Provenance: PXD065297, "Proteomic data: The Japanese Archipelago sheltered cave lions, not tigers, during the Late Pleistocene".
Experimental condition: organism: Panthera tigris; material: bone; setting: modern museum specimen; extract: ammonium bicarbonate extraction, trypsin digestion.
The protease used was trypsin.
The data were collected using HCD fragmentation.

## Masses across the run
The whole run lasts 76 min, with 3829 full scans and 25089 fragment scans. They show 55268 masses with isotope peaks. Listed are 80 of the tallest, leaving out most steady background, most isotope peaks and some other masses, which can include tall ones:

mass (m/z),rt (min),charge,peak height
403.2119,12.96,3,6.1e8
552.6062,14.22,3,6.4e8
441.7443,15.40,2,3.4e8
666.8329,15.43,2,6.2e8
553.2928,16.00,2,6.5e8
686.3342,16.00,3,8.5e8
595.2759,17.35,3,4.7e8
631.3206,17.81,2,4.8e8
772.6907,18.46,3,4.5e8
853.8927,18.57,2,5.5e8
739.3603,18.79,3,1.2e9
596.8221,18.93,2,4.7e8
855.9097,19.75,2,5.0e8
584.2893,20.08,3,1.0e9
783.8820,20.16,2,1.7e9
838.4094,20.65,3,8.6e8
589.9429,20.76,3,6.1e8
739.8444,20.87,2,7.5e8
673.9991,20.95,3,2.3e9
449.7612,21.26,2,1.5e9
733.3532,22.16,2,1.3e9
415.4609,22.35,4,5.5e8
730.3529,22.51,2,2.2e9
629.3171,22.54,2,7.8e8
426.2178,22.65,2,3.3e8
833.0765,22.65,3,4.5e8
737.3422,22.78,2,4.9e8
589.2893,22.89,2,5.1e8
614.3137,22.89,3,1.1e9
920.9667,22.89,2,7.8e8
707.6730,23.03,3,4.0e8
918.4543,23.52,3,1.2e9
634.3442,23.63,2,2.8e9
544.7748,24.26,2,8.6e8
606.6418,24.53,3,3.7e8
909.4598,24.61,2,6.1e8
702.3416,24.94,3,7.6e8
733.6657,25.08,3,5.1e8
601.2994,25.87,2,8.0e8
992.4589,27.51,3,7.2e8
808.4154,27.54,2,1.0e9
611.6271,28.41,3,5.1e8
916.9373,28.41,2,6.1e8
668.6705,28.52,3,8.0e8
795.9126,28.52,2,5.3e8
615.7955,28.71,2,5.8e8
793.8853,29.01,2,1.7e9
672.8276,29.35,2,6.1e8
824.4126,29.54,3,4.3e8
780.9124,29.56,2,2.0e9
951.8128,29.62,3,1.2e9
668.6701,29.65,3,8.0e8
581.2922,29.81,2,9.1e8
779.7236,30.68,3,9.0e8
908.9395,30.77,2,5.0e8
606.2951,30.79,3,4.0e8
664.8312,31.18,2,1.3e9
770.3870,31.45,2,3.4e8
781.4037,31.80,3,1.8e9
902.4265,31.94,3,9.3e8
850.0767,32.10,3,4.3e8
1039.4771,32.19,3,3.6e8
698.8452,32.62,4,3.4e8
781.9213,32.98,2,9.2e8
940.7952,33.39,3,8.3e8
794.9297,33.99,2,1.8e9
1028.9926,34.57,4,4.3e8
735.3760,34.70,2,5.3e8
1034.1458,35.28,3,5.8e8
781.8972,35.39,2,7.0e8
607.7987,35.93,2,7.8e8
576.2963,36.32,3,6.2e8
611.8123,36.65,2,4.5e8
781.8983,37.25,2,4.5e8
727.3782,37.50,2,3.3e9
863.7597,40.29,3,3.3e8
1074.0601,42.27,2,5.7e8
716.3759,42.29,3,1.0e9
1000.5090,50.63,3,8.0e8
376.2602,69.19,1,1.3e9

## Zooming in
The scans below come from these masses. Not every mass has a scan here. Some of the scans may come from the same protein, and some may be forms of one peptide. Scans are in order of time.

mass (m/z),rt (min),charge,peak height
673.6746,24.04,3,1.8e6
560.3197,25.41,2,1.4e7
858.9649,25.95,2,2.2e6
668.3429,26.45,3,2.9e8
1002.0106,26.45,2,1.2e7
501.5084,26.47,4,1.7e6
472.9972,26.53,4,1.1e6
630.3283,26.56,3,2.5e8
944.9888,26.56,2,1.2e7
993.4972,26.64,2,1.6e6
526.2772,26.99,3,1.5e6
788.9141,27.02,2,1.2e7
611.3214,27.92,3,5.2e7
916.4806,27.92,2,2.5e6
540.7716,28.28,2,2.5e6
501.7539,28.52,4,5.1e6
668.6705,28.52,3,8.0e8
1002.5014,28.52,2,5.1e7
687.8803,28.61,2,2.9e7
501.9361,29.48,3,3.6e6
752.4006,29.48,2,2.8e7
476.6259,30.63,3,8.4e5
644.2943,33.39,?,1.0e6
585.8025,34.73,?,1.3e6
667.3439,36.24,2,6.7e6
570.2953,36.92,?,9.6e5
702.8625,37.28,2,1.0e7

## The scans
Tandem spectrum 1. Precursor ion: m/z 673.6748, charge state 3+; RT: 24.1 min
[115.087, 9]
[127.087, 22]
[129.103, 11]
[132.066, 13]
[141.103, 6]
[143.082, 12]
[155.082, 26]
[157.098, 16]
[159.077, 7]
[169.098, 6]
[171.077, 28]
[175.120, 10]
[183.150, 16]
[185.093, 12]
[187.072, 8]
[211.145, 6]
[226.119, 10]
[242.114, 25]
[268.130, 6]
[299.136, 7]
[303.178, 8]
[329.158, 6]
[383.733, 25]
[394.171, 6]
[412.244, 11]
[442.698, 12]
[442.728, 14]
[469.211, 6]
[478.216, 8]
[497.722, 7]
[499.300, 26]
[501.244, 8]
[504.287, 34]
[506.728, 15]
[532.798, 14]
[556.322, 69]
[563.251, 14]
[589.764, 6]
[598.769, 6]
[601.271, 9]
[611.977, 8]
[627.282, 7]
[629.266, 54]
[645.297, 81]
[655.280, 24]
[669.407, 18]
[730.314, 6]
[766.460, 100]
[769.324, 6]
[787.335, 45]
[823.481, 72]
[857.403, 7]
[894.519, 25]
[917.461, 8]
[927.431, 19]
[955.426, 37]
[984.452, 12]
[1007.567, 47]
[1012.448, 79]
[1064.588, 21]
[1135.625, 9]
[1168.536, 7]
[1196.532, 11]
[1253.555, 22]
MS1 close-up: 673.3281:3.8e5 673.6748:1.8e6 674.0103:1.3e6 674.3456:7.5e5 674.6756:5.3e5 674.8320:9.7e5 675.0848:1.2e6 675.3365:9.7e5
Assigned peaks: y1 (175.120); y3 (303.178); y5 (499.300); y6 (556.322); y7 (669.407); y8 (766.460); y8^2 (383.733); y9 (823.481); y9^2 (412.244); y10 (894.519); y11 (1007.567); y11^2 (504.287); y12 (1064.588); y12^2 (532.798); y13 (1135.625); b6 (629.266); b7 (730.314); b8 (787.335); b8^2 (394.171); b9^2 (442.698); b10 (955.426); b10^2 (478.216); b11 (1012.448); b11^2 (506.728); b12^2 (563.251); b13 (1196.532); b13^2 (598.769); b14 (1253.555); b14^2 (627.282); b8-H2O (769.324); b10-H2O^2 (469.211); b11-H2O^2 (497.722); b13-H2O^2 (589.764); a6 (601.271); a10 (927.431); a11 (984.452); a13 (1168.536); internal GP-CO (127.087); internal VG-CO (129.103); internal PA-CO (141.103); internal GP(+15.99)-CO (143.082); internal GP (155.082); internal VG (157.098); internal TG (159.077); internal PA (169.098); internal GP(+15.99) (171.077); internal PI-CO (183.150); internal P(+15.99)A (185.093); internal GE (187.072); internal PI (211.145); internal GPA (226.119); internal AGP(+15.99) (242.114); internal GP(+15.99)AG (299.136); internal GDR (329.158)
Proposed peptide: NGDRGETGPAGP(+15.99)AGPIGPVGAR (90%)
Source protein: Collagen type I alpha 1 chain (COL1A1, A0A8C8Y4U8, Panthera leo)

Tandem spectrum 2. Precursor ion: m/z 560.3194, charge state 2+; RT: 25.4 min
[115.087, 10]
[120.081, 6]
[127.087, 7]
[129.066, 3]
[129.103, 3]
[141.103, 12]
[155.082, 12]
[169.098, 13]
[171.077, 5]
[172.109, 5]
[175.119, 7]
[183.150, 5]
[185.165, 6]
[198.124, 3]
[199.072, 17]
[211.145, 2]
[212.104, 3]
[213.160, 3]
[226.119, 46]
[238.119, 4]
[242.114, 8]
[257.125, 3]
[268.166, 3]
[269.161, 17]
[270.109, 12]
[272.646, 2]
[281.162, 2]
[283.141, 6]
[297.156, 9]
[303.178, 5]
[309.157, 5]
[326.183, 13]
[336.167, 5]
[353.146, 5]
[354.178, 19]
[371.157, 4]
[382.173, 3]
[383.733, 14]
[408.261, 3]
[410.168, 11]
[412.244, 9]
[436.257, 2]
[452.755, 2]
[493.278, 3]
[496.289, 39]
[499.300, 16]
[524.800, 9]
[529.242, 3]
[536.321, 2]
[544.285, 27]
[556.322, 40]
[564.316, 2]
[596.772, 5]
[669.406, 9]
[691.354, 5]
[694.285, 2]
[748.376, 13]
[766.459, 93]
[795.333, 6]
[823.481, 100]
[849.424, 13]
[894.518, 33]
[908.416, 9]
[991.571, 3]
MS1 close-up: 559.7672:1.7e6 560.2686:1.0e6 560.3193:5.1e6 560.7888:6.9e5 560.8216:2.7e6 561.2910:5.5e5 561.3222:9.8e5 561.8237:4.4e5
Against scan 1, the neutral mass is about 899.38 Da lighter. Shared peaks include scan 1's y5, y6, y7, y8, y8^2, y9, y9^2 and y10. Moved by the same mass: scan 1's b13 to 297.156 (b4 here), b14 to 354.178 (b5 here).
Assigned peaks: y1 (175.119); y3 (303.178); y5 (499.300); y6 (556.322); y7 (669.406); y8 (766.459); y8^2 (383.733); y9 (823.481); y9^2 (412.244); y10 (894.518); y11 (991.571); y11^2 (496.289); y12^2 (524.800); b2 (129.066); b3 (226.119); b4 (297.156); b5 (354.178); b7 (564.316); b5-H2O (336.167); a3 (198.124); a4 (269.161); a5 (326.183); a7 (536.321); internal GP-CO (127.087); internal PA-CO (141.103); internal GP (155.082); internal PA (169.098); internal PI-CO (183.150); internal PI (211.145); internal GPI (268.166); internal GPAG (283.141); internal PAGPI (436.257); internal PAGPIG (493.278)
Proposed peptide: AGPAGPIGPVGAR (99%)
Source protein: Collagen type I alpha 1 chain (COL1A1, A0A8C8Y4U8, Panthera leo)

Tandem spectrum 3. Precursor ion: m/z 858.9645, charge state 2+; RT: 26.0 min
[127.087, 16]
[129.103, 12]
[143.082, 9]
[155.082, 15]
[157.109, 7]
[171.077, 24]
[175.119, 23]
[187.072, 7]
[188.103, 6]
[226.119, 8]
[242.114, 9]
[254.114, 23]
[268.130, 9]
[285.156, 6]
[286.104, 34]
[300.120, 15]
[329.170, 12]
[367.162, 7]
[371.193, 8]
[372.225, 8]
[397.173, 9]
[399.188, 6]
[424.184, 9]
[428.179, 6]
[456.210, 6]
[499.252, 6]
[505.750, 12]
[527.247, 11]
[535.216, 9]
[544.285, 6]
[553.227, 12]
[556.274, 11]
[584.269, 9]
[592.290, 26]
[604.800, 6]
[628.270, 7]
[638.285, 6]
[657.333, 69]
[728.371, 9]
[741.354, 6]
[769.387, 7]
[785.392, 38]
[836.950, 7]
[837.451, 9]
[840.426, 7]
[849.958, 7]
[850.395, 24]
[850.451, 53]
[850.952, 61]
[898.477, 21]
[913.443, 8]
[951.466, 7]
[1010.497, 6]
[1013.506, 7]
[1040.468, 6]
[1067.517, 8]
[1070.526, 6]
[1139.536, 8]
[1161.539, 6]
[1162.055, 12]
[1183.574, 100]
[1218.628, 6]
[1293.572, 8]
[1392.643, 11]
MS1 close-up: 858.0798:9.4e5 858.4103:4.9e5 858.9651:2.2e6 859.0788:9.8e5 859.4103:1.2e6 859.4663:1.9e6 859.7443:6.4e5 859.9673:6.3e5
Assigned peaks: y1 (175.119); b11 (951.466); b14 (1218.628); y1-H2O (157.109); p-H2O^2 (849.958); p-NH3^2 (850.451); p-NH3^2+i (850.952)
Proposed peptide: RGETGPAGPAGPIGPVGAR (60%)
Source protein: Collagen type I alpha 1 chain (COL1A1, A0A8C8Y4U8, Panthera leo), if the peptide is right

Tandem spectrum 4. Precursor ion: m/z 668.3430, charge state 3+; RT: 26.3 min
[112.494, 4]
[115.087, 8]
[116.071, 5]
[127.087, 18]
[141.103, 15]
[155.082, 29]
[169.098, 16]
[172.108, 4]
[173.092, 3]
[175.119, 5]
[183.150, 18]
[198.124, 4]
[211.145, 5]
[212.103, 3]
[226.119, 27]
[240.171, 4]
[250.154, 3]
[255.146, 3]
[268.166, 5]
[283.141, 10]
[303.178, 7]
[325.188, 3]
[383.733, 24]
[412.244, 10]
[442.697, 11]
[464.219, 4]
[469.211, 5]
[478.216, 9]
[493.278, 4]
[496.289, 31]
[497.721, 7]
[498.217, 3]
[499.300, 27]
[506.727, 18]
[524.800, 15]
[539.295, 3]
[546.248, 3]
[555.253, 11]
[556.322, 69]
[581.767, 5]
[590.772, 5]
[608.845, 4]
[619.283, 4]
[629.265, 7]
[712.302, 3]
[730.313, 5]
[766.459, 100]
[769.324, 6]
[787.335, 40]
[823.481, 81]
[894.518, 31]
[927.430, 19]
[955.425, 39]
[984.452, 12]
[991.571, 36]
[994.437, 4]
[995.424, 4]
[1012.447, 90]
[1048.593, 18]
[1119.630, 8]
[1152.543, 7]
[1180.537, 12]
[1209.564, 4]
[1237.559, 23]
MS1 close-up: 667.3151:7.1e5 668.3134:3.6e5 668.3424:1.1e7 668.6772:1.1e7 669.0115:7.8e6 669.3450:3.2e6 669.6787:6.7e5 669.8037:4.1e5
Against scan 1, this peptide measures about 16.00 Da lighter. Shared peaks include that scan's y3, y5, y6, y8, y8^2, y9, y9^2 and y10. Moved by the same mass, divided by the ion's charge: scan 1's b12^2 to 555.253, b13 to 1180.537, b13^2 to 590.772, b14 to 1237.559, b14^2 to 619.283.
Assigned peaks: y1 (175.119); y3 (303.178); y5 (499.300); y5^2 (250.154); y6 (556.322); y8 (766.459); y8^2 (383.733); y9 (823.481); y9^2 (412.244); y10 (894.518); y11 (991.571); y11^2 (496.289); y12 (1048.593); y12^2 (524.800); y13 (1119.630); y14^2 (608.845); b6 (629.265); b7 (730.313); b8 (787.335); b9^2 (442.697); b10 (955.425); b10^2 (478.216); b11 (1012.447); b11^2 (506.727); b12^2 (555.253); b13 (1180.537); b13^2 (590.772); b14 (1237.559); b14^2 (619.283); y6-NH3 (539.295); b7-H2O (712.302); b8-H2O (769.324); b10-H2O^2 (469.211); b11-H2O (994.437); b11-NH3 (995.424); b11-H2O^2 (497.721); b11-NH3^2 (498.217); b12-H2O^2 (546.248); b13-H2O^2 (581.767); a10 (927.430); a11 (984.452); a13 (1152.543); a14 (1209.564); internal GP-CO (127.087); internal PA-CO (141.103); internal GP (155.082); internal PA (169.098); internal PI-CO (183.150); internal PI (211.145); internal GPA (226.119); internal GPI (268.166); internal GPAG (283.141); internal GPIG (325.188); internal PAGPIG (493.278)
Proposed peptide: NGDRGETGPAGPAGPIGPVGAR (99%)
Source protein: Collagen type I alpha 1 chain (COL1A1, A0A8C8Y4U8, Panthera leo)

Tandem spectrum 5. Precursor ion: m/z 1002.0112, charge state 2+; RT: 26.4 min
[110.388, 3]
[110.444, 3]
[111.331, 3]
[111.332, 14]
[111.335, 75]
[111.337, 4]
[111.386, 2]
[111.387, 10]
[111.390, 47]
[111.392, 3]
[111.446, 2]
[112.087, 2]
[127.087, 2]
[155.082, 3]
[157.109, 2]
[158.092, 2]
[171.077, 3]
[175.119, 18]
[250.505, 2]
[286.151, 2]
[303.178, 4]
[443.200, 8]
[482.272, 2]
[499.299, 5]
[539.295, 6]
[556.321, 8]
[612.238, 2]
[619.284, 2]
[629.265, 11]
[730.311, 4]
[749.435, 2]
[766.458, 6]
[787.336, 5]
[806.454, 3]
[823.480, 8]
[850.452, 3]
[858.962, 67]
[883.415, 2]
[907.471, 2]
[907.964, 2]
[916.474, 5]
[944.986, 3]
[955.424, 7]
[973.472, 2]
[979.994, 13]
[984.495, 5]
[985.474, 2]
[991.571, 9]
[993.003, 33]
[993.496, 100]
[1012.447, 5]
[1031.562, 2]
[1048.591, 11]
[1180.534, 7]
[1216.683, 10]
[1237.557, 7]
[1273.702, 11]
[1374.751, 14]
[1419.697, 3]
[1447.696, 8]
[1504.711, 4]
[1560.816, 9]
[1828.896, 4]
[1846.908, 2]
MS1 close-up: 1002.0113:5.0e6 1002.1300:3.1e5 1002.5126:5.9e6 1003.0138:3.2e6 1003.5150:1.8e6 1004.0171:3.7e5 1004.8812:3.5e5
The same neutral mass as scan 4, at another charge and at about the same time. Recurring here: scan 4's y1, y3, y5, y6, y8, y9, y11 and y12.
Assigned peaks: y1 (175.119); y3 (303.178); y5 (499.299); y6 (556.321); y8 (766.458); y9 (823.480); y11 (991.571); y12 (1048.591); y14 (1216.683); y15 (1273.702); y16 (1374.751); y18 (1560.816); y19^2 (858.962); y20^2 (916.474); y21^2 (944.986); b4 (443.200); b6 (629.265); b7 (730.311); b8 (787.336); b10 (955.424); b11 (1012.447); b13 (1180.534); b14 (1237.557); b14^2 (619.284); b16 (1447.696); b17 (1504.711); b21 (1828.896); y1-H2O (157.109); y1-NH3 (158.092); y3-NH3 (286.151); y5-NH3 (482.272); y6-NH3 (539.295); y8-NH3 (749.435); y9-NH3 (806.454); y12-NH3 (1031.562); y19-NH3^2 (850.452); y20-H2O^2 (907.471); y20-NH3^2 (907.964); b6-NH3 (612.238); a16 (1419.697); p-H2O^2 (993.003); p-NH3^2 (993.496); internal GP-CO (127.087); internal GP (155.082); immonium R-NH3 (112.087)
Proposed peptide: NGDRGETGPAGPAGPIGPVGAR (99%)
Source protein: Collagen type I alpha 1 chain (COL1A1, A0A8C8Y4U8, Panthera leo)

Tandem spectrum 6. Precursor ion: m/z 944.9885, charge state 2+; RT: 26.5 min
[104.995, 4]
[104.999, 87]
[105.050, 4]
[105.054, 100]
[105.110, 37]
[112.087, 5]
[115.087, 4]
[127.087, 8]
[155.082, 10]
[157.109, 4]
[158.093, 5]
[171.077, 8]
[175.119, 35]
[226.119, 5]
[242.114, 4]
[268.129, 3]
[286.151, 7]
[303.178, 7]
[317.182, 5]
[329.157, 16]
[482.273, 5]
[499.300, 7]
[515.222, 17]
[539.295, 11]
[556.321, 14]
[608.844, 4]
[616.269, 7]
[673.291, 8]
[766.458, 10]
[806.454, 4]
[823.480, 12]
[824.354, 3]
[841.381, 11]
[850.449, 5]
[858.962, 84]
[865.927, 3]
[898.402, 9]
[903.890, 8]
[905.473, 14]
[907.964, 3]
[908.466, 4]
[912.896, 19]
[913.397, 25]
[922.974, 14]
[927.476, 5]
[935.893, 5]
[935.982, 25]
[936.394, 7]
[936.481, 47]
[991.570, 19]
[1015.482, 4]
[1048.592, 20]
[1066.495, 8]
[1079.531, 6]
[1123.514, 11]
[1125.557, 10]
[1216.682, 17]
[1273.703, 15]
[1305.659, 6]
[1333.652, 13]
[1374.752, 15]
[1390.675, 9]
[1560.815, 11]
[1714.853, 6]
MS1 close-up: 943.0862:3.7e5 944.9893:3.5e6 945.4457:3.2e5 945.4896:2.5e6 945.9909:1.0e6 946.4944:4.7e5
Against scan 4, the neutral mass is about 114.04 Da lighter. Shared peaks include scan 4's y3, y5, y6, y8, y9, y11, y12 and y14^2. Shifted by that mass: that scan's b6 to 515.222 (b5 here), b7 to 616.269 (b6 here), b8 to 673.291 (b7 here), b10 to 841.381 (b9 here), b11 to 898.402 (b10 here).
Assigned peaks: y1 (175.119); y3 (303.178); y5 (499.300); y6 (556.321); y8 (766.458); y9 (823.480); y11 (991.570); y12 (1048.592); y14 (1216.682); y14^2 (608.844); y15 (1273.703); y16 (1374.752); y18 (1560.815); y19^2 (858.962); b3 (329.157); b5 (515.222); b6 (616.269); b7 (673.291); b9 (841.381); b10 (898.402); b12 (1066.495); b13 (1123.514); b15 (1333.652); b16 (1390.675); b20 (1714.853); y1-H2O (157.109); y1-NH3 (158.093); y3-NH3 (286.151); y5-NH3 (482.273); y6-NH3 (539.295); y9-NH3 (806.454); y19-NH3^2 (850.449); y20-NH3^2 (907.964); b9-NH3 (824.354); a15 (1305.659); p-H2O^2 (935.982); p-NH3^2 (936.481); internal GP-CO (127.087); internal GP (155.082); internal GPA (226.119); immonium R-NH3 (112.087); y20-NH3^2+i (908.466)
Proposed peptide: GDRGETGPAGPAGPIGPVGAR (99%)
Source protein: Collagen type I alpha 1 chain (COL1A1, A0A8C8Y4U8, Panthera leo)

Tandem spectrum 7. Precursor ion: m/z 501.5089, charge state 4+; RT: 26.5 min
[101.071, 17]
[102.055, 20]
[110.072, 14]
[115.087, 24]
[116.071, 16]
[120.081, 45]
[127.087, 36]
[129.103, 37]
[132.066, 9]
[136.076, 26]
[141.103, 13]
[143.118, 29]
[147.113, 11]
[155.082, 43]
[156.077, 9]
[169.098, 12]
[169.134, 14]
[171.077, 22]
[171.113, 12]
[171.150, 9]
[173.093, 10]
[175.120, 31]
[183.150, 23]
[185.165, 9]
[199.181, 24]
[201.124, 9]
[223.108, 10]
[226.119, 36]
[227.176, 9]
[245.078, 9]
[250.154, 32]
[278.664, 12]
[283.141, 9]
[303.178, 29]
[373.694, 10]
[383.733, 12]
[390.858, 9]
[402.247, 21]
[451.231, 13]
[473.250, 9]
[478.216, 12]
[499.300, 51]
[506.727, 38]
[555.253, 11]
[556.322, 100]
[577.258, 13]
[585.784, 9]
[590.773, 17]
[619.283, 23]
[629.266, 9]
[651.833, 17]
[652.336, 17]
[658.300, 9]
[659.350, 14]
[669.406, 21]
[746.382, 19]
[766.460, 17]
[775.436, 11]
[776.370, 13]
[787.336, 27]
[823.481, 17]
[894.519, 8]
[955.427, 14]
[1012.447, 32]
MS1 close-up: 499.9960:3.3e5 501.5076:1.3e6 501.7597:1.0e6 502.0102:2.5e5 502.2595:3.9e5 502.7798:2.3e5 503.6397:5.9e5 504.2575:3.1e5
Same neutral mass as scan 4, at another charge and at about the same time. The peaks in common include that scan's y3, y5, y5^2, y6, y8, y8^2, y9 and y10.
Assigned peaks: y1 (175.120); y3 (303.178); y4 (402.247); y5 (499.300); y5^2 (250.154); y6 (556.322); y6^2 (278.664); y7 (669.406); y8 (766.460); y8^2 (383.733); y9 (823.481); y10 (894.519); b6 (629.266); b8 (787.336); b10 (955.427); b10^2 (478.216); b11 (1012.447); b11^2 (506.727); b12^2 (555.253); b13^2 (590.773); b14^2 (619.283); internal GP-CO (127.087); internal PA-CO (141.103); internal IG-CO (143.118); internal GP (155.082); internal PA (169.098); internal IG (171.113); internal GPA (226.119); internal GPAG (283.141); internal PAGPAG (451.231); immonium E (102.055)
Proposed peptide: NGDRGETGPAGPAGPIGPVGAR (99%)
Source protein: Collagen type I alpha 1 chain (COL1A1, A0A8C8Y4U8, Panthera leo)

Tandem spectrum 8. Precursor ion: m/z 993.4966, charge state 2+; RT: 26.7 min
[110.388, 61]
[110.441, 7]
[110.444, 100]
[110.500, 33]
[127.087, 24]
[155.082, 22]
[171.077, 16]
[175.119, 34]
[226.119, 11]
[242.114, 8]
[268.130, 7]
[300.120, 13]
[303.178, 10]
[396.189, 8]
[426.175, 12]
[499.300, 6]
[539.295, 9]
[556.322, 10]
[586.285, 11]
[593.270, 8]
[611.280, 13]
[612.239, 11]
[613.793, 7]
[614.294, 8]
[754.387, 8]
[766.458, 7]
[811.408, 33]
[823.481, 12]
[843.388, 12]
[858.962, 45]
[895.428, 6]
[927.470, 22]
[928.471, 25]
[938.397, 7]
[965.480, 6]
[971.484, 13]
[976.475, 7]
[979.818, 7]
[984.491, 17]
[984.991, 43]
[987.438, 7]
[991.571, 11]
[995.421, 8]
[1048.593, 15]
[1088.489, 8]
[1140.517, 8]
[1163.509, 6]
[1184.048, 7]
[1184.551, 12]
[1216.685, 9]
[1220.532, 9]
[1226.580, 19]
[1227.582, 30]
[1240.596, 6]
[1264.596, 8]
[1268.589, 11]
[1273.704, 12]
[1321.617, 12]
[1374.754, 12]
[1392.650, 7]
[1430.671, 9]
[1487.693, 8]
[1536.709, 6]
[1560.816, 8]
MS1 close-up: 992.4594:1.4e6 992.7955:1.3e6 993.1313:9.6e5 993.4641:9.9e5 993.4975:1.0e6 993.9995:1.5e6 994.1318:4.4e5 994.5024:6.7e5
Against scan 7, this peptide measures about 17.03 Da lighter. Recurring here: that scan's y1, y3, y5, y6, y8 and y9. Moved by the same mass: scan 7's b6 to 612.239, b10 to 938.397, b11 to 995.421.
Assigned peaks: y1 (175.119); y3 (303.178); y5 (499.300); y6 (556.322); y8 (766.458); y9 (823.481); y11 (991.571); y12 (1048.593); y14 (1216.685); y15 (1273.704); y16 (1374.754); y18 (1560.816); y19^2 (858.962); b4 (426.175); b6 (612.239); b10 (938.397); b11 (995.421); b13 (1163.509); b14 (1220.532); b16 (1430.671); b17 (1487.693); y6-NH3 (539.295); p-H2O^2 (984.491); p-NH3^2 (984.991); internal GPA (226.119)
Proposed peptide: N(-17.03)GDRGETGPAGPAGPIGPVGAR (70%)
Source protein: Collagen type I alpha 1 chain (COL1A1, A0A8C8Y4U8, Panthera leo), if the peptide is right

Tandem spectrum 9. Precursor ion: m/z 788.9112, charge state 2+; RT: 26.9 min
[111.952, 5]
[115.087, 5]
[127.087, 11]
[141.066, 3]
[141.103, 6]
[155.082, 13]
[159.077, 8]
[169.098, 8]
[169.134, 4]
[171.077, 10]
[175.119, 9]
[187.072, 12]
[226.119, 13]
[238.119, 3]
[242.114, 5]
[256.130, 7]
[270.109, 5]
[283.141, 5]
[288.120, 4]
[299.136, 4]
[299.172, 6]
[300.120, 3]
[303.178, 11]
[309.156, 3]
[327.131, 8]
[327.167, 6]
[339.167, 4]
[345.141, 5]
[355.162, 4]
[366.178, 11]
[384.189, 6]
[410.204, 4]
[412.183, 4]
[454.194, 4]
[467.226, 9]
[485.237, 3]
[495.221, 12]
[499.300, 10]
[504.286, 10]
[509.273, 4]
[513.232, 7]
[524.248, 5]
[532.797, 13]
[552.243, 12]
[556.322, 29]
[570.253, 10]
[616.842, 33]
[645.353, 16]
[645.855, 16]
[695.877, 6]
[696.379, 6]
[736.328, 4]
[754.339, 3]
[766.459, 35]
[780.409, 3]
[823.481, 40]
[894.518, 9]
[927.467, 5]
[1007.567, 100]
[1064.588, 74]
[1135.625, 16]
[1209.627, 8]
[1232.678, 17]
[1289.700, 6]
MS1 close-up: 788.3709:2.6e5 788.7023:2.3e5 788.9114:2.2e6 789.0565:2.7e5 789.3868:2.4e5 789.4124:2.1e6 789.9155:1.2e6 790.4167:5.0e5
Relative to scan 1, the neutral mass is about 442.19 Da lighter. Shared peaks include that scan's y8, y9, y10, y11, y11^2, y12, y12^2 and y13. Moved by the same mass: scan 1's b6 to 187.072 (b2 here), b7 to 288.120 (b3 here), b8 to 345.141 (b4 here), b10 to 513.232 (b6 here), b11 to 570.253 (b7 here).
Assigned peaks: y1 (175.119); y3 (303.178); y5 (499.300); y6 (556.322); y8 (766.459); y9 (823.481); y10 (894.518); y11 (1007.567); y11^2 (504.286); y12 (1064.588); y12^2 (532.797); y13 (1135.625); y14 (1232.678); y14^2 (616.842); y15 (1289.700); y15^2 (645.353); y16^2 (695.877); b2 (187.072); b3 (288.120); b4 (345.141); b6 (513.232); b7 (570.253); b9 (754.339); b3-H2O (270.109); b4-H2O (327.131); b6-H2O (495.221); b7-H2O (552.243); b9-H2O (736.328); a2 (159.077); a6 (485.237); internal GP-CO (127.087); internal PA-CO (141.103); internal GP (155.082); internal PA (169.098); internal GP(+15.99) (171.077); internal GPA (226.119); internal TGP-H2O (238.119); internal AGP(+15.99) (242.114); internal TGP (256.130); internal GPAG (283.141); internal GP(+15.99)AG (299.136); internal TGPA (327.167); internal PAGP(+15.99) (339.167); internal PAGP(+15.99)A (410.204); internal PAGP(+15.99)AG (467.226); internal P(+15.99)AGPIG (509.273); y15^2+i (645.855); y16^2+i (696.379)
Proposed peptide: GETGPAGP(+15.99)AGPIGPVGAR (90%)
Source protein: Collagen type I alpha 1 chain (COL1A1, A0A8C8Y4U8, Panthera leo)

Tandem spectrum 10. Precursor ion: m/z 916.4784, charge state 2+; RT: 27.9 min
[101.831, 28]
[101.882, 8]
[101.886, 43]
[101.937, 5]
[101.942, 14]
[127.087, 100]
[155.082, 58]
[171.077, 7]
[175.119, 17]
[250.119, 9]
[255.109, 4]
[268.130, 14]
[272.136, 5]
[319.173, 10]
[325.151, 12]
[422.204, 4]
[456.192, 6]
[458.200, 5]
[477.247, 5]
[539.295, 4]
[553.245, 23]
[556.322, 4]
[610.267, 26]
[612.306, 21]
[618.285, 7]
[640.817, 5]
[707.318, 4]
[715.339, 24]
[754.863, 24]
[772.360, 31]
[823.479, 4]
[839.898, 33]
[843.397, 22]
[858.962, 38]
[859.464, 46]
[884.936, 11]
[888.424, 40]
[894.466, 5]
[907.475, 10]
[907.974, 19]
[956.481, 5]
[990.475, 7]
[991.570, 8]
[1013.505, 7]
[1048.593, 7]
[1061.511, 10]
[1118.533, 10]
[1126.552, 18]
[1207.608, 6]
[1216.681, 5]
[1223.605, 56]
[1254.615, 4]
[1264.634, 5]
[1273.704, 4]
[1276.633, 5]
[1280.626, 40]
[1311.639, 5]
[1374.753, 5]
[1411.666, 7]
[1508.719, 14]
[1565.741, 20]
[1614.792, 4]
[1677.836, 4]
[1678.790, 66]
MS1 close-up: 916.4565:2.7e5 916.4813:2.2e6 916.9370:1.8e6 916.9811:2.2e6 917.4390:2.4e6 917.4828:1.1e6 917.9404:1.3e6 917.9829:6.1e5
Compared with scan 6, this peptide measures about 57.02 Da lighter. The peaks in common include that scan's y6, y9, y11, y12, y14, y15, y16 and y19^2. Shifted by that mass: that scan's b3 to 272.136 (b2 here), b5 to 458.200 (b4 here), b15 to 1276.633 (b14 here).
Assigned peaks: y1 (175.119); y6 (556.322); y9 (823.479); y11 (991.570); y12 (1048.593); y14 (1216.681); y15 (1273.704); y16 (1374.753); y19^2 (858.962); b2 (272.136); b4 (458.200); b14 (1276.633); y6-NH3 (539.295); b2-NH3 (255.109); p-H2O^2 (907.475); y19^2+i (859.464); p-H2O^2+i (907.974)
Proposed peptide: DRGETGPAGPAGPIGPVGAR (90%)
Source protein: Collagen type I alpha 1 chain (COL1A1, A0A8C8Y4U8, Panthera leo)

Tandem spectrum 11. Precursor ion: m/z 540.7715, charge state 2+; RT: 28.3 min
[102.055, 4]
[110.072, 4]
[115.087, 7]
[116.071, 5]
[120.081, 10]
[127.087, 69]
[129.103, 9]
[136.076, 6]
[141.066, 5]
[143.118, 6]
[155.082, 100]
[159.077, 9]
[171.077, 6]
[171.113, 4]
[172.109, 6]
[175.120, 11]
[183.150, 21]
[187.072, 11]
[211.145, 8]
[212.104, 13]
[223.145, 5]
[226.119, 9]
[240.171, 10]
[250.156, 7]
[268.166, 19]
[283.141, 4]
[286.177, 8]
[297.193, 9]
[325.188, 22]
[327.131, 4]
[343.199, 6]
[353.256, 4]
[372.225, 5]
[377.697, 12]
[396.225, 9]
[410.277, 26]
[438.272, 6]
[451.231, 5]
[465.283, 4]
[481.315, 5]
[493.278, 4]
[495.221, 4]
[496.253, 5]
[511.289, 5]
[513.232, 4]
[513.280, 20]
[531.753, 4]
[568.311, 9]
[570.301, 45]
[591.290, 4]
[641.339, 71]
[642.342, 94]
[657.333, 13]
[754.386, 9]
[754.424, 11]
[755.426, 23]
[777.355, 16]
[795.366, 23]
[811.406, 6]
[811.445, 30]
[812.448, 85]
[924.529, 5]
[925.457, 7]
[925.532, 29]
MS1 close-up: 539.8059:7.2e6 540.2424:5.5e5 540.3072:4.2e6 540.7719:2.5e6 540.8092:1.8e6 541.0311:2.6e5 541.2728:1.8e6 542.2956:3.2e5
Against scan 9, this peptide measures about 496.28 Da lighter. Shared peaks include scan 9's b2 and b6. Shifted by that mass: scan 9's y11 to 511.289 (y6 here), y12 to 568.311 (y7 here).
Assigned peaks: y3 (286.177); y4 (343.199); y6 (511.289); y7 (568.311); b2 (187.072); b6 (513.232); b10 (795.366); y2-H2O (171.113); y3-H2O (268.166); y4-H2O (325.188); b4-H2O (327.131); b6-H2O (495.221); b10-H2O (777.355); a2 (159.077); immonium E (102.055)
Proposed peptide: GETGPAGPAGPIG (90%)
Source protein: Collagen type I alpha 1 chain (COL1A1, A0A8C8Y4U8, Panthera leo)

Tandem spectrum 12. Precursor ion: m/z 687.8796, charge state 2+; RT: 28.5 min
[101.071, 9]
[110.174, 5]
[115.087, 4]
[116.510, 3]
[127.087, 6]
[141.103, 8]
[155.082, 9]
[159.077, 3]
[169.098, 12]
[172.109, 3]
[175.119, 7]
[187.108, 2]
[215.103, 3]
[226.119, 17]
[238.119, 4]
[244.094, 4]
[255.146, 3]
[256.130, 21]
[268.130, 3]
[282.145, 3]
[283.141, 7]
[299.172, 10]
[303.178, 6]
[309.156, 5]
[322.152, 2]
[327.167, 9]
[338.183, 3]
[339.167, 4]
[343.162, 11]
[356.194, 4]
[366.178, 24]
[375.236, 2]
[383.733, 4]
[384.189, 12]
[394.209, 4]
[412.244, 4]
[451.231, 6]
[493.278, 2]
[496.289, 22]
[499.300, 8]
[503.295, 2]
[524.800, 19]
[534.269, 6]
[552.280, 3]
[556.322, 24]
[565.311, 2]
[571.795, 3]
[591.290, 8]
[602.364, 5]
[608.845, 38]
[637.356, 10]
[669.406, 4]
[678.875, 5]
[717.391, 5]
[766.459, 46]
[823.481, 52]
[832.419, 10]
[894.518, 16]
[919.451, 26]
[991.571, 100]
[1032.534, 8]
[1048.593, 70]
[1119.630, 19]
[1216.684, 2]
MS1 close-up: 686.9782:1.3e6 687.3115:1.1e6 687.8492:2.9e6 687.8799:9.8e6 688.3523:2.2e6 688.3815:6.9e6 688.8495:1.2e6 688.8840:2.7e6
Compared with scan 2, the neutral mass is about 255.12 Da heavier. Recurring here: scan 2's y8, y8^2, y9, y9^2, y10, y11, y11^2 and y12^2. Shifted by that mass: that scan's b2 to 384.189 (b5 here), b4 to 552.280 (b7 here).
Assigned peaks: y1 (175.119); y3 (303.178); y5 (499.300); y6 (556.322); y7 (669.406); y8 (766.459); y8^2 (383.733); y9 (823.481); y9^2 (412.244); y10 (894.518); y11 (991.571); y11^2 (496.289); y12 (1048.593); y12^2 (524.800); y13 (1119.630); y14 (1216.684); y14^2 (608.845); y15^2 (637.356); b2 (159.077); b3 (256.130); b4 (327.167); b5 (384.189); b7 (552.280); b3-H2O (238.119); b4-H2O (309.156); b5-H2O (366.178); b7-H2O (534.269); b8-H2O (591.290); a4 (299.172); a5 (356.194); p-H2O^2 (678.875); internal GP-CO (127.087); internal PA-CO (141.103); internal GP (155.082); internal PA (169.098); internal GPA (226.119); internal GPAG (283.141); internal PAGPA (394.209); internal PAGPAG (451.231); internal PAGPIG (493.278)
Proposed peptide: TGPAGPAGPIGPVGAR (99%)
Source protein: Collagen type I alpha 1 chain (COL1A1, A0A8C8Y4U8, Panthera leo)

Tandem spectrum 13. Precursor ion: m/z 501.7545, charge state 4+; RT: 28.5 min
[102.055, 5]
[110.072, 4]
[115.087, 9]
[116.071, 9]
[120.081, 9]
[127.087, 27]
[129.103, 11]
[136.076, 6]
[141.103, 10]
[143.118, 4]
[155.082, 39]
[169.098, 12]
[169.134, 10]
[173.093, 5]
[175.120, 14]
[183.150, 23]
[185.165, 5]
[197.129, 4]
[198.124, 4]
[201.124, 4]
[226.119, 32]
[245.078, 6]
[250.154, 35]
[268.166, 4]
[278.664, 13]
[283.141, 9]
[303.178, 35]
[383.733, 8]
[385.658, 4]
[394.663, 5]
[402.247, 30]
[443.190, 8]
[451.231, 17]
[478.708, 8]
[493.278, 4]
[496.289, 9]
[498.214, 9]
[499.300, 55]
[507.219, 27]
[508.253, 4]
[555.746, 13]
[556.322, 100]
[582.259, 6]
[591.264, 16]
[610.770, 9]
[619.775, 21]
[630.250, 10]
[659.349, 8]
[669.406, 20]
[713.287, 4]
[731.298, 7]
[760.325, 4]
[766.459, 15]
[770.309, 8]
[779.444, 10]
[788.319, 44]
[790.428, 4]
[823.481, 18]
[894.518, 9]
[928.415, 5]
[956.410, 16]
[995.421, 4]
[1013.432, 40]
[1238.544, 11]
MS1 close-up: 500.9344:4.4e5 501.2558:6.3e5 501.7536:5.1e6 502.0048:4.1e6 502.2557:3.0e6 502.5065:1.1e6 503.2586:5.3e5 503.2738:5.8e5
Against scan 5, the neutral mass is about 0.98 Da heavier. Shared peaks include that scan's y1, y3, y5, y6, y8 and y9. Shifted by that mass: scan 5's b6 to 630.250, b7 to 731.298, b8 to 788.319, b10 to 956.410, b11 to 1013.432.
Assigned peaks: y1 (175.120); y3 (303.178); y4 (402.247); y5 (499.300); y5^2 (250.154); y6 (556.322); y6^2 (278.664); y7 (669.406); y8 (766.459); y8^2 (383.733); y9 (823.481); y10 (894.518); y11^2 (496.289); b6 (630.250); b7 (731.298); b8 (788.319); b8^2 (394.663); b9^2 (443.190); b10 (956.410); b10^2 (478.708); b11 (1013.432); b11^2 (507.219); b12^2 (555.746); b13^2 (591.264); b14 (1238.544); b14^2 (619.775); b7-H2O (713.287); b8-H2O (770.309); b8-H2O^2 (385.658); b11-H2O (995.421); b11-H2O^2 (498.214); b13-H2O^2 (582.259); b14-H2O^2 (610.770); a8 (760.325); a10 (928.415); internal GP-CO (127.087); internal PA-CO (141.103); internal GP (155.082); internal PA (169.098); internal PV-CO (169.134); internal PV (197.129); internal GPA (226.119); internal GPI (268.166); internal GPAG (283.141); internal PAGPAG (451.231); internal PAGPIG (493.278); immonium E (102.055)
Proposed peptide: N(+0.98)GDRGETGPAGPAGPIGPVGAR (90%)
Source protein: Collagen type I alpha 1 chain (COL1A1, A0A8C8Y4U8, Panthera leo)

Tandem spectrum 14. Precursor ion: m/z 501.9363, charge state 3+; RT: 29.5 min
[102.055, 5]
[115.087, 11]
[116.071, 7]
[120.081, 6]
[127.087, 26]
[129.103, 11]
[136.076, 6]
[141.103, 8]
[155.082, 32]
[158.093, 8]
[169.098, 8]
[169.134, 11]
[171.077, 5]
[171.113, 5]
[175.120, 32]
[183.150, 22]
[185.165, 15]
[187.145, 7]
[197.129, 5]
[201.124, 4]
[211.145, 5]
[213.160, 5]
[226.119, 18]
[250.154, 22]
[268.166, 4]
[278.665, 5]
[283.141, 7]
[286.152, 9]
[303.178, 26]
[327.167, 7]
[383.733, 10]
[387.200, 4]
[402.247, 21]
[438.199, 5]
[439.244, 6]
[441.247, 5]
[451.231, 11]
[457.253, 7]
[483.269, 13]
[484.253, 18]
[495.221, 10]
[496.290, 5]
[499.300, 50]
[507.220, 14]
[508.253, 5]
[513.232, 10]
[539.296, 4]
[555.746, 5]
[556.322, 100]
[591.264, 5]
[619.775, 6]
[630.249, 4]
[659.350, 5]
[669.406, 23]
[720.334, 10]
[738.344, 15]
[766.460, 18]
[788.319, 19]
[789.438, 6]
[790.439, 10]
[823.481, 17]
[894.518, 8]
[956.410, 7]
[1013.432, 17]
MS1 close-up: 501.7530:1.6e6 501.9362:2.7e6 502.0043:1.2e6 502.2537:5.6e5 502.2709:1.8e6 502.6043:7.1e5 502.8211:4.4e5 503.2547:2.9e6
Relative to scan 12, the neutral mass is about 129.04 Da heavier. Shared peaks include scan 12's y5, y6, y7, y8, y8^2, y9, y10 and y11^2. Moved by the same mass: that scan's b5 to 513.232 (b6 here).
Assigned peaks: y1 (175.120); y3 (303.178); y4 (402.247); y5 (499.300); y5^2 (250.154); y6 (556.322); y6^2 (278.665); y7 (669.406); y8 (766.460); y8^2 (383.733); y9 (823.481); y10 (894.518); y11^2 (496.290); b6 (513.232); b9 (738.344); y1-NH3 (158.093); y3-NH3 (286.152); y6-NH3 (539.296); b5-H2O (438.199); b6-H2O (495.221); b9-H2O (720.334); a1 (102.055); internal GP-CO (127.087); internal PA-CO (141.103); internal GP (155.082); internal PA (169.098); internal PV-CO (169.134); internal IG (171.113); internal PI-CO (183.150); internal PV (197.129); internal PI (211.145); internal GPA (226.119); internal GPI (268.166); internal GPAG (283.141); internal TGPA (327.167); internal PAGPAG (451.231)
Proposed peptide: ETGPAGPAGPIGPVGAR (99%)
Source protein: Collagen type I alpha 1 chain (COL1A1, A0A8C8Y4U8, Panthera leo)

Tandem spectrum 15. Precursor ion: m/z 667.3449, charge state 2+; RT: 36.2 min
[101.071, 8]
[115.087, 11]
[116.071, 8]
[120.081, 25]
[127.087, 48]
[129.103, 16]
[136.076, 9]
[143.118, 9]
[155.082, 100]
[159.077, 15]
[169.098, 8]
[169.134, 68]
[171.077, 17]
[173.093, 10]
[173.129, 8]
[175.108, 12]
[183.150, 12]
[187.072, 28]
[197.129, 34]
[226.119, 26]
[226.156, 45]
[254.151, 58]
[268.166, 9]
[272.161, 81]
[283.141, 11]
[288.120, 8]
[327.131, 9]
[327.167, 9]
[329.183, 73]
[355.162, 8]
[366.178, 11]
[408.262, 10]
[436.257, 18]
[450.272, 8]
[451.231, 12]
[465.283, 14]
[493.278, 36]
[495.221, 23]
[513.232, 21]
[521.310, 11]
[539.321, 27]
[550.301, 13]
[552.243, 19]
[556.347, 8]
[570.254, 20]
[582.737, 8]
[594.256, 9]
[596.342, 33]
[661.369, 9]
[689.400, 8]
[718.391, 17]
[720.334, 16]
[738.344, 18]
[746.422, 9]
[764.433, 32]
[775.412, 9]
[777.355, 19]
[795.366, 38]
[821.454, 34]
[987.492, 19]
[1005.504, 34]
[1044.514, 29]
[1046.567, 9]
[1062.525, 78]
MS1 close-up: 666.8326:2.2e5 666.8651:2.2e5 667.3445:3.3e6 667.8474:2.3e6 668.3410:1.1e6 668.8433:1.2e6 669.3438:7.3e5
Against scan 11, this peptide measures about 253.15 Da heavier. Recurring here: scan 11's b2, b6 and b10. Shifted by that mass: scan 11's y3 to 539.321 (y6 here), y4 to 596.342 (y7 here), y6 to 764.433 (y9 here), y7 to 821.454 (y10 here).
Assigned peaks: y2 (175.108); y3 (272.161); y4 (329.183); y6 (539.321); y7 (596.342); y9 (764.433); y10 (821.454); y13 (1046.567); b2 (187.072); b3 (288.120); b6 (513.232); b7 (570.254); b9 (738.344); b10 (795.366); b12 (1005.504); b13 (1062.525); y3-H2O (254.151); b4-H2O (327.131); b6-H2O (495.221); b7-H2O (552.243); b9-H2O (720.334); b10-H2O (777.355); b12-H2O (987.492); b13-H2O (1044.514); a2 (159.077); internal GP-CO (127.087); internal GP (155.082); internal PA (169.098); internal PV-CO (169.134); internal PV (197.129); internal GPA (226.119); internal GPI (268.166); internal GPAG (283.141); internal TGPA (327.167); internal PAGPI (436.257); internal PAGPAG (451.231); internal PAGPIG (493.278)
Proposed peptide: GETGPAGPAGPIGPVG (99%)
Source protein: Collagen type I alpha 1 chain (COL1A1, A0A8C8Y4U8, Panthera leo)

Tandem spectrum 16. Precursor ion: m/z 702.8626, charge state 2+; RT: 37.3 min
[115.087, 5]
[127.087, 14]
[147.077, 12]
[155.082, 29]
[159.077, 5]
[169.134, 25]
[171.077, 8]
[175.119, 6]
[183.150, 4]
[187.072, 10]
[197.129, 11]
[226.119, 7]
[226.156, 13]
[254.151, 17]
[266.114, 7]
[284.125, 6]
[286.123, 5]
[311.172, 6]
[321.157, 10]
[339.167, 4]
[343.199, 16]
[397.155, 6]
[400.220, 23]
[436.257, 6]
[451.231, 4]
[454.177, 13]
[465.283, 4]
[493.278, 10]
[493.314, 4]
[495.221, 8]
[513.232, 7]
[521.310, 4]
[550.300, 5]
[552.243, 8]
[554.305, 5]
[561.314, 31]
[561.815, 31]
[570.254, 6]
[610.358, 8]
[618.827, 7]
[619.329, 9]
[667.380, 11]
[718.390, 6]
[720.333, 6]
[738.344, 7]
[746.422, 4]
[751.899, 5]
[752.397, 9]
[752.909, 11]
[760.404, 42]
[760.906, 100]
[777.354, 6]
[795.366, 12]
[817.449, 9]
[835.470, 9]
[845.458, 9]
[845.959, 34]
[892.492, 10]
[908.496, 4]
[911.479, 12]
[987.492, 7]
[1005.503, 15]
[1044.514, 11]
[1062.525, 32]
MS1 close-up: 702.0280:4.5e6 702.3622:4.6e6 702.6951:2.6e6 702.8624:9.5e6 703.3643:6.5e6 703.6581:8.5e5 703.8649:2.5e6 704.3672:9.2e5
Against scan 15, the neutral mass is about 71.04 Da heavier. The peaks in common include that scan's b2, b6, b7, b9, b10, b12 and b13. Moved by the same mass: scan 15's y3 to 343.199 (y4 here), y4 to 400.220 (y5 here), y6 to 610.358 (y7 here), y7 to 667.380 (y8 here), y9 to 835.470 (y10 here).
Assigned peaks: y2 (147.077); y4 (343.199); y5 (400.220); y7 (610.358); y8 (667.380); y10 (835.470); y11 (892.492); b2 (187.072); b6 (513.232); b7 (570.254); b9 (738.344); b10 (795.366); b12 (1005.503); b13 (1062.525); b6-H2O (495.221); b7-H2O (552.243); b9-H2O (720.333); b10-H2O (777.354); b12-H2O (987.492); b13-H2O (1044.514); a2 (159.077); internal GPA (226.119); internal GPV (254.151); internal GPVG (311.172); internal PAGPI (436.257); internal PAGPAG (451.231); internal PAGPIG (493.278); internal PIGPVG (521.310)
Proposed peptide: GETGPAGPAGPIGPVGA (99%)
Source protein: Collagen type I alpha 1 chain (COL1A1, A0A8C8Y4U8, Panthera leo)

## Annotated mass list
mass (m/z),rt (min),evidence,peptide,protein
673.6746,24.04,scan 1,NGDRGETGPAGP(+15.99)AGPIGPVGAR,COL1A1
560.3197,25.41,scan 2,AGPAGPIGPVGAR,COL1A1
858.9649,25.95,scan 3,RGETGPAGPAGPIGPVGAR (uncertain),"COL1A1, if the peptide is right"
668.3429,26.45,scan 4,NGDRGETGPAGPAGPIGPVGAR,COL1A1
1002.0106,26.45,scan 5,NGDRGETGPAGPAGPIGPVGAR,COL1A1
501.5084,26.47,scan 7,NGDRGETGPAGPAGPIGPVGAR,COL1A1
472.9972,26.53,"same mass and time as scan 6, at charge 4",GDRGETGPAGPAGPIGPVGAR,COL1A1
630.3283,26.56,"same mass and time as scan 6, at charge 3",GDRGETGPAGPAGPIGPVGAR,COL1A1
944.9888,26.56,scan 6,GDRGETGPAGPAGPIGPVGAR,COL1A1
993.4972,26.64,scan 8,N(-17.03)GDRGETGPAGPAGPIGPVGAR (uncertain),"COL1A1, if the peptide is right"
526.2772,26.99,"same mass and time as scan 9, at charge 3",GETGPAGP(+15.99)AGPIGPVGAR,COL1A1
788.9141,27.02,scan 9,GETGPAGP(+15.99)AGPIGPVGAR,COL1A1
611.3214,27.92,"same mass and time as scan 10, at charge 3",DRGETGPAGPAGPIGPVGAR,COL1A1
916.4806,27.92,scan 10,DRGETGPAGPAGPIGPVGAR,COL1A1
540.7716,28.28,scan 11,GETGPAGPAGPIG,COL1A1
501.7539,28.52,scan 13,N(+0.98)GDRGETGPAGPAGPIGPVGAR,COL1A1
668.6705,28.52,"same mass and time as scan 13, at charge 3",N(+0.98)GDRGETGPAGPAGPIGPVGAR,COL1A1
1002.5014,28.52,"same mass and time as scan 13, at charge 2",N(+0.98)GDRGETGPAGPAGPIGPVGAR,COL1A1
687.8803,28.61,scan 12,TGPAGPAGPIGPVGAR,COL1A1
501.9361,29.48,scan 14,ETGPAGPAGPIGPVGAR,COL1A1
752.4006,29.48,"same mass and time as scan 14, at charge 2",ETGPAGPAGPIGPVGAR,COL1A1
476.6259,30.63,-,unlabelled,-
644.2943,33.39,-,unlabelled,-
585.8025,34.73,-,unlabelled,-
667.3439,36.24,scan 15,GETGPAGPAGPIGPVG,COL1A1
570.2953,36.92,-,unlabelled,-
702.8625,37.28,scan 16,GETGPAGPAGPIGPVGA,COL1A1

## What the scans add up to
- Scans 1, 2, 4, 5, 6, 7, 9, 10, 11, 12, 13, 14, 15 and 16: 10 peptides of Collagen type I alpha 1 chain (COL1A1, A0A8C8Y4U8, Panthera leo). These scans cover residues 1060-1081 of its 1461 residues. Scans 3 and 8 may belong here too.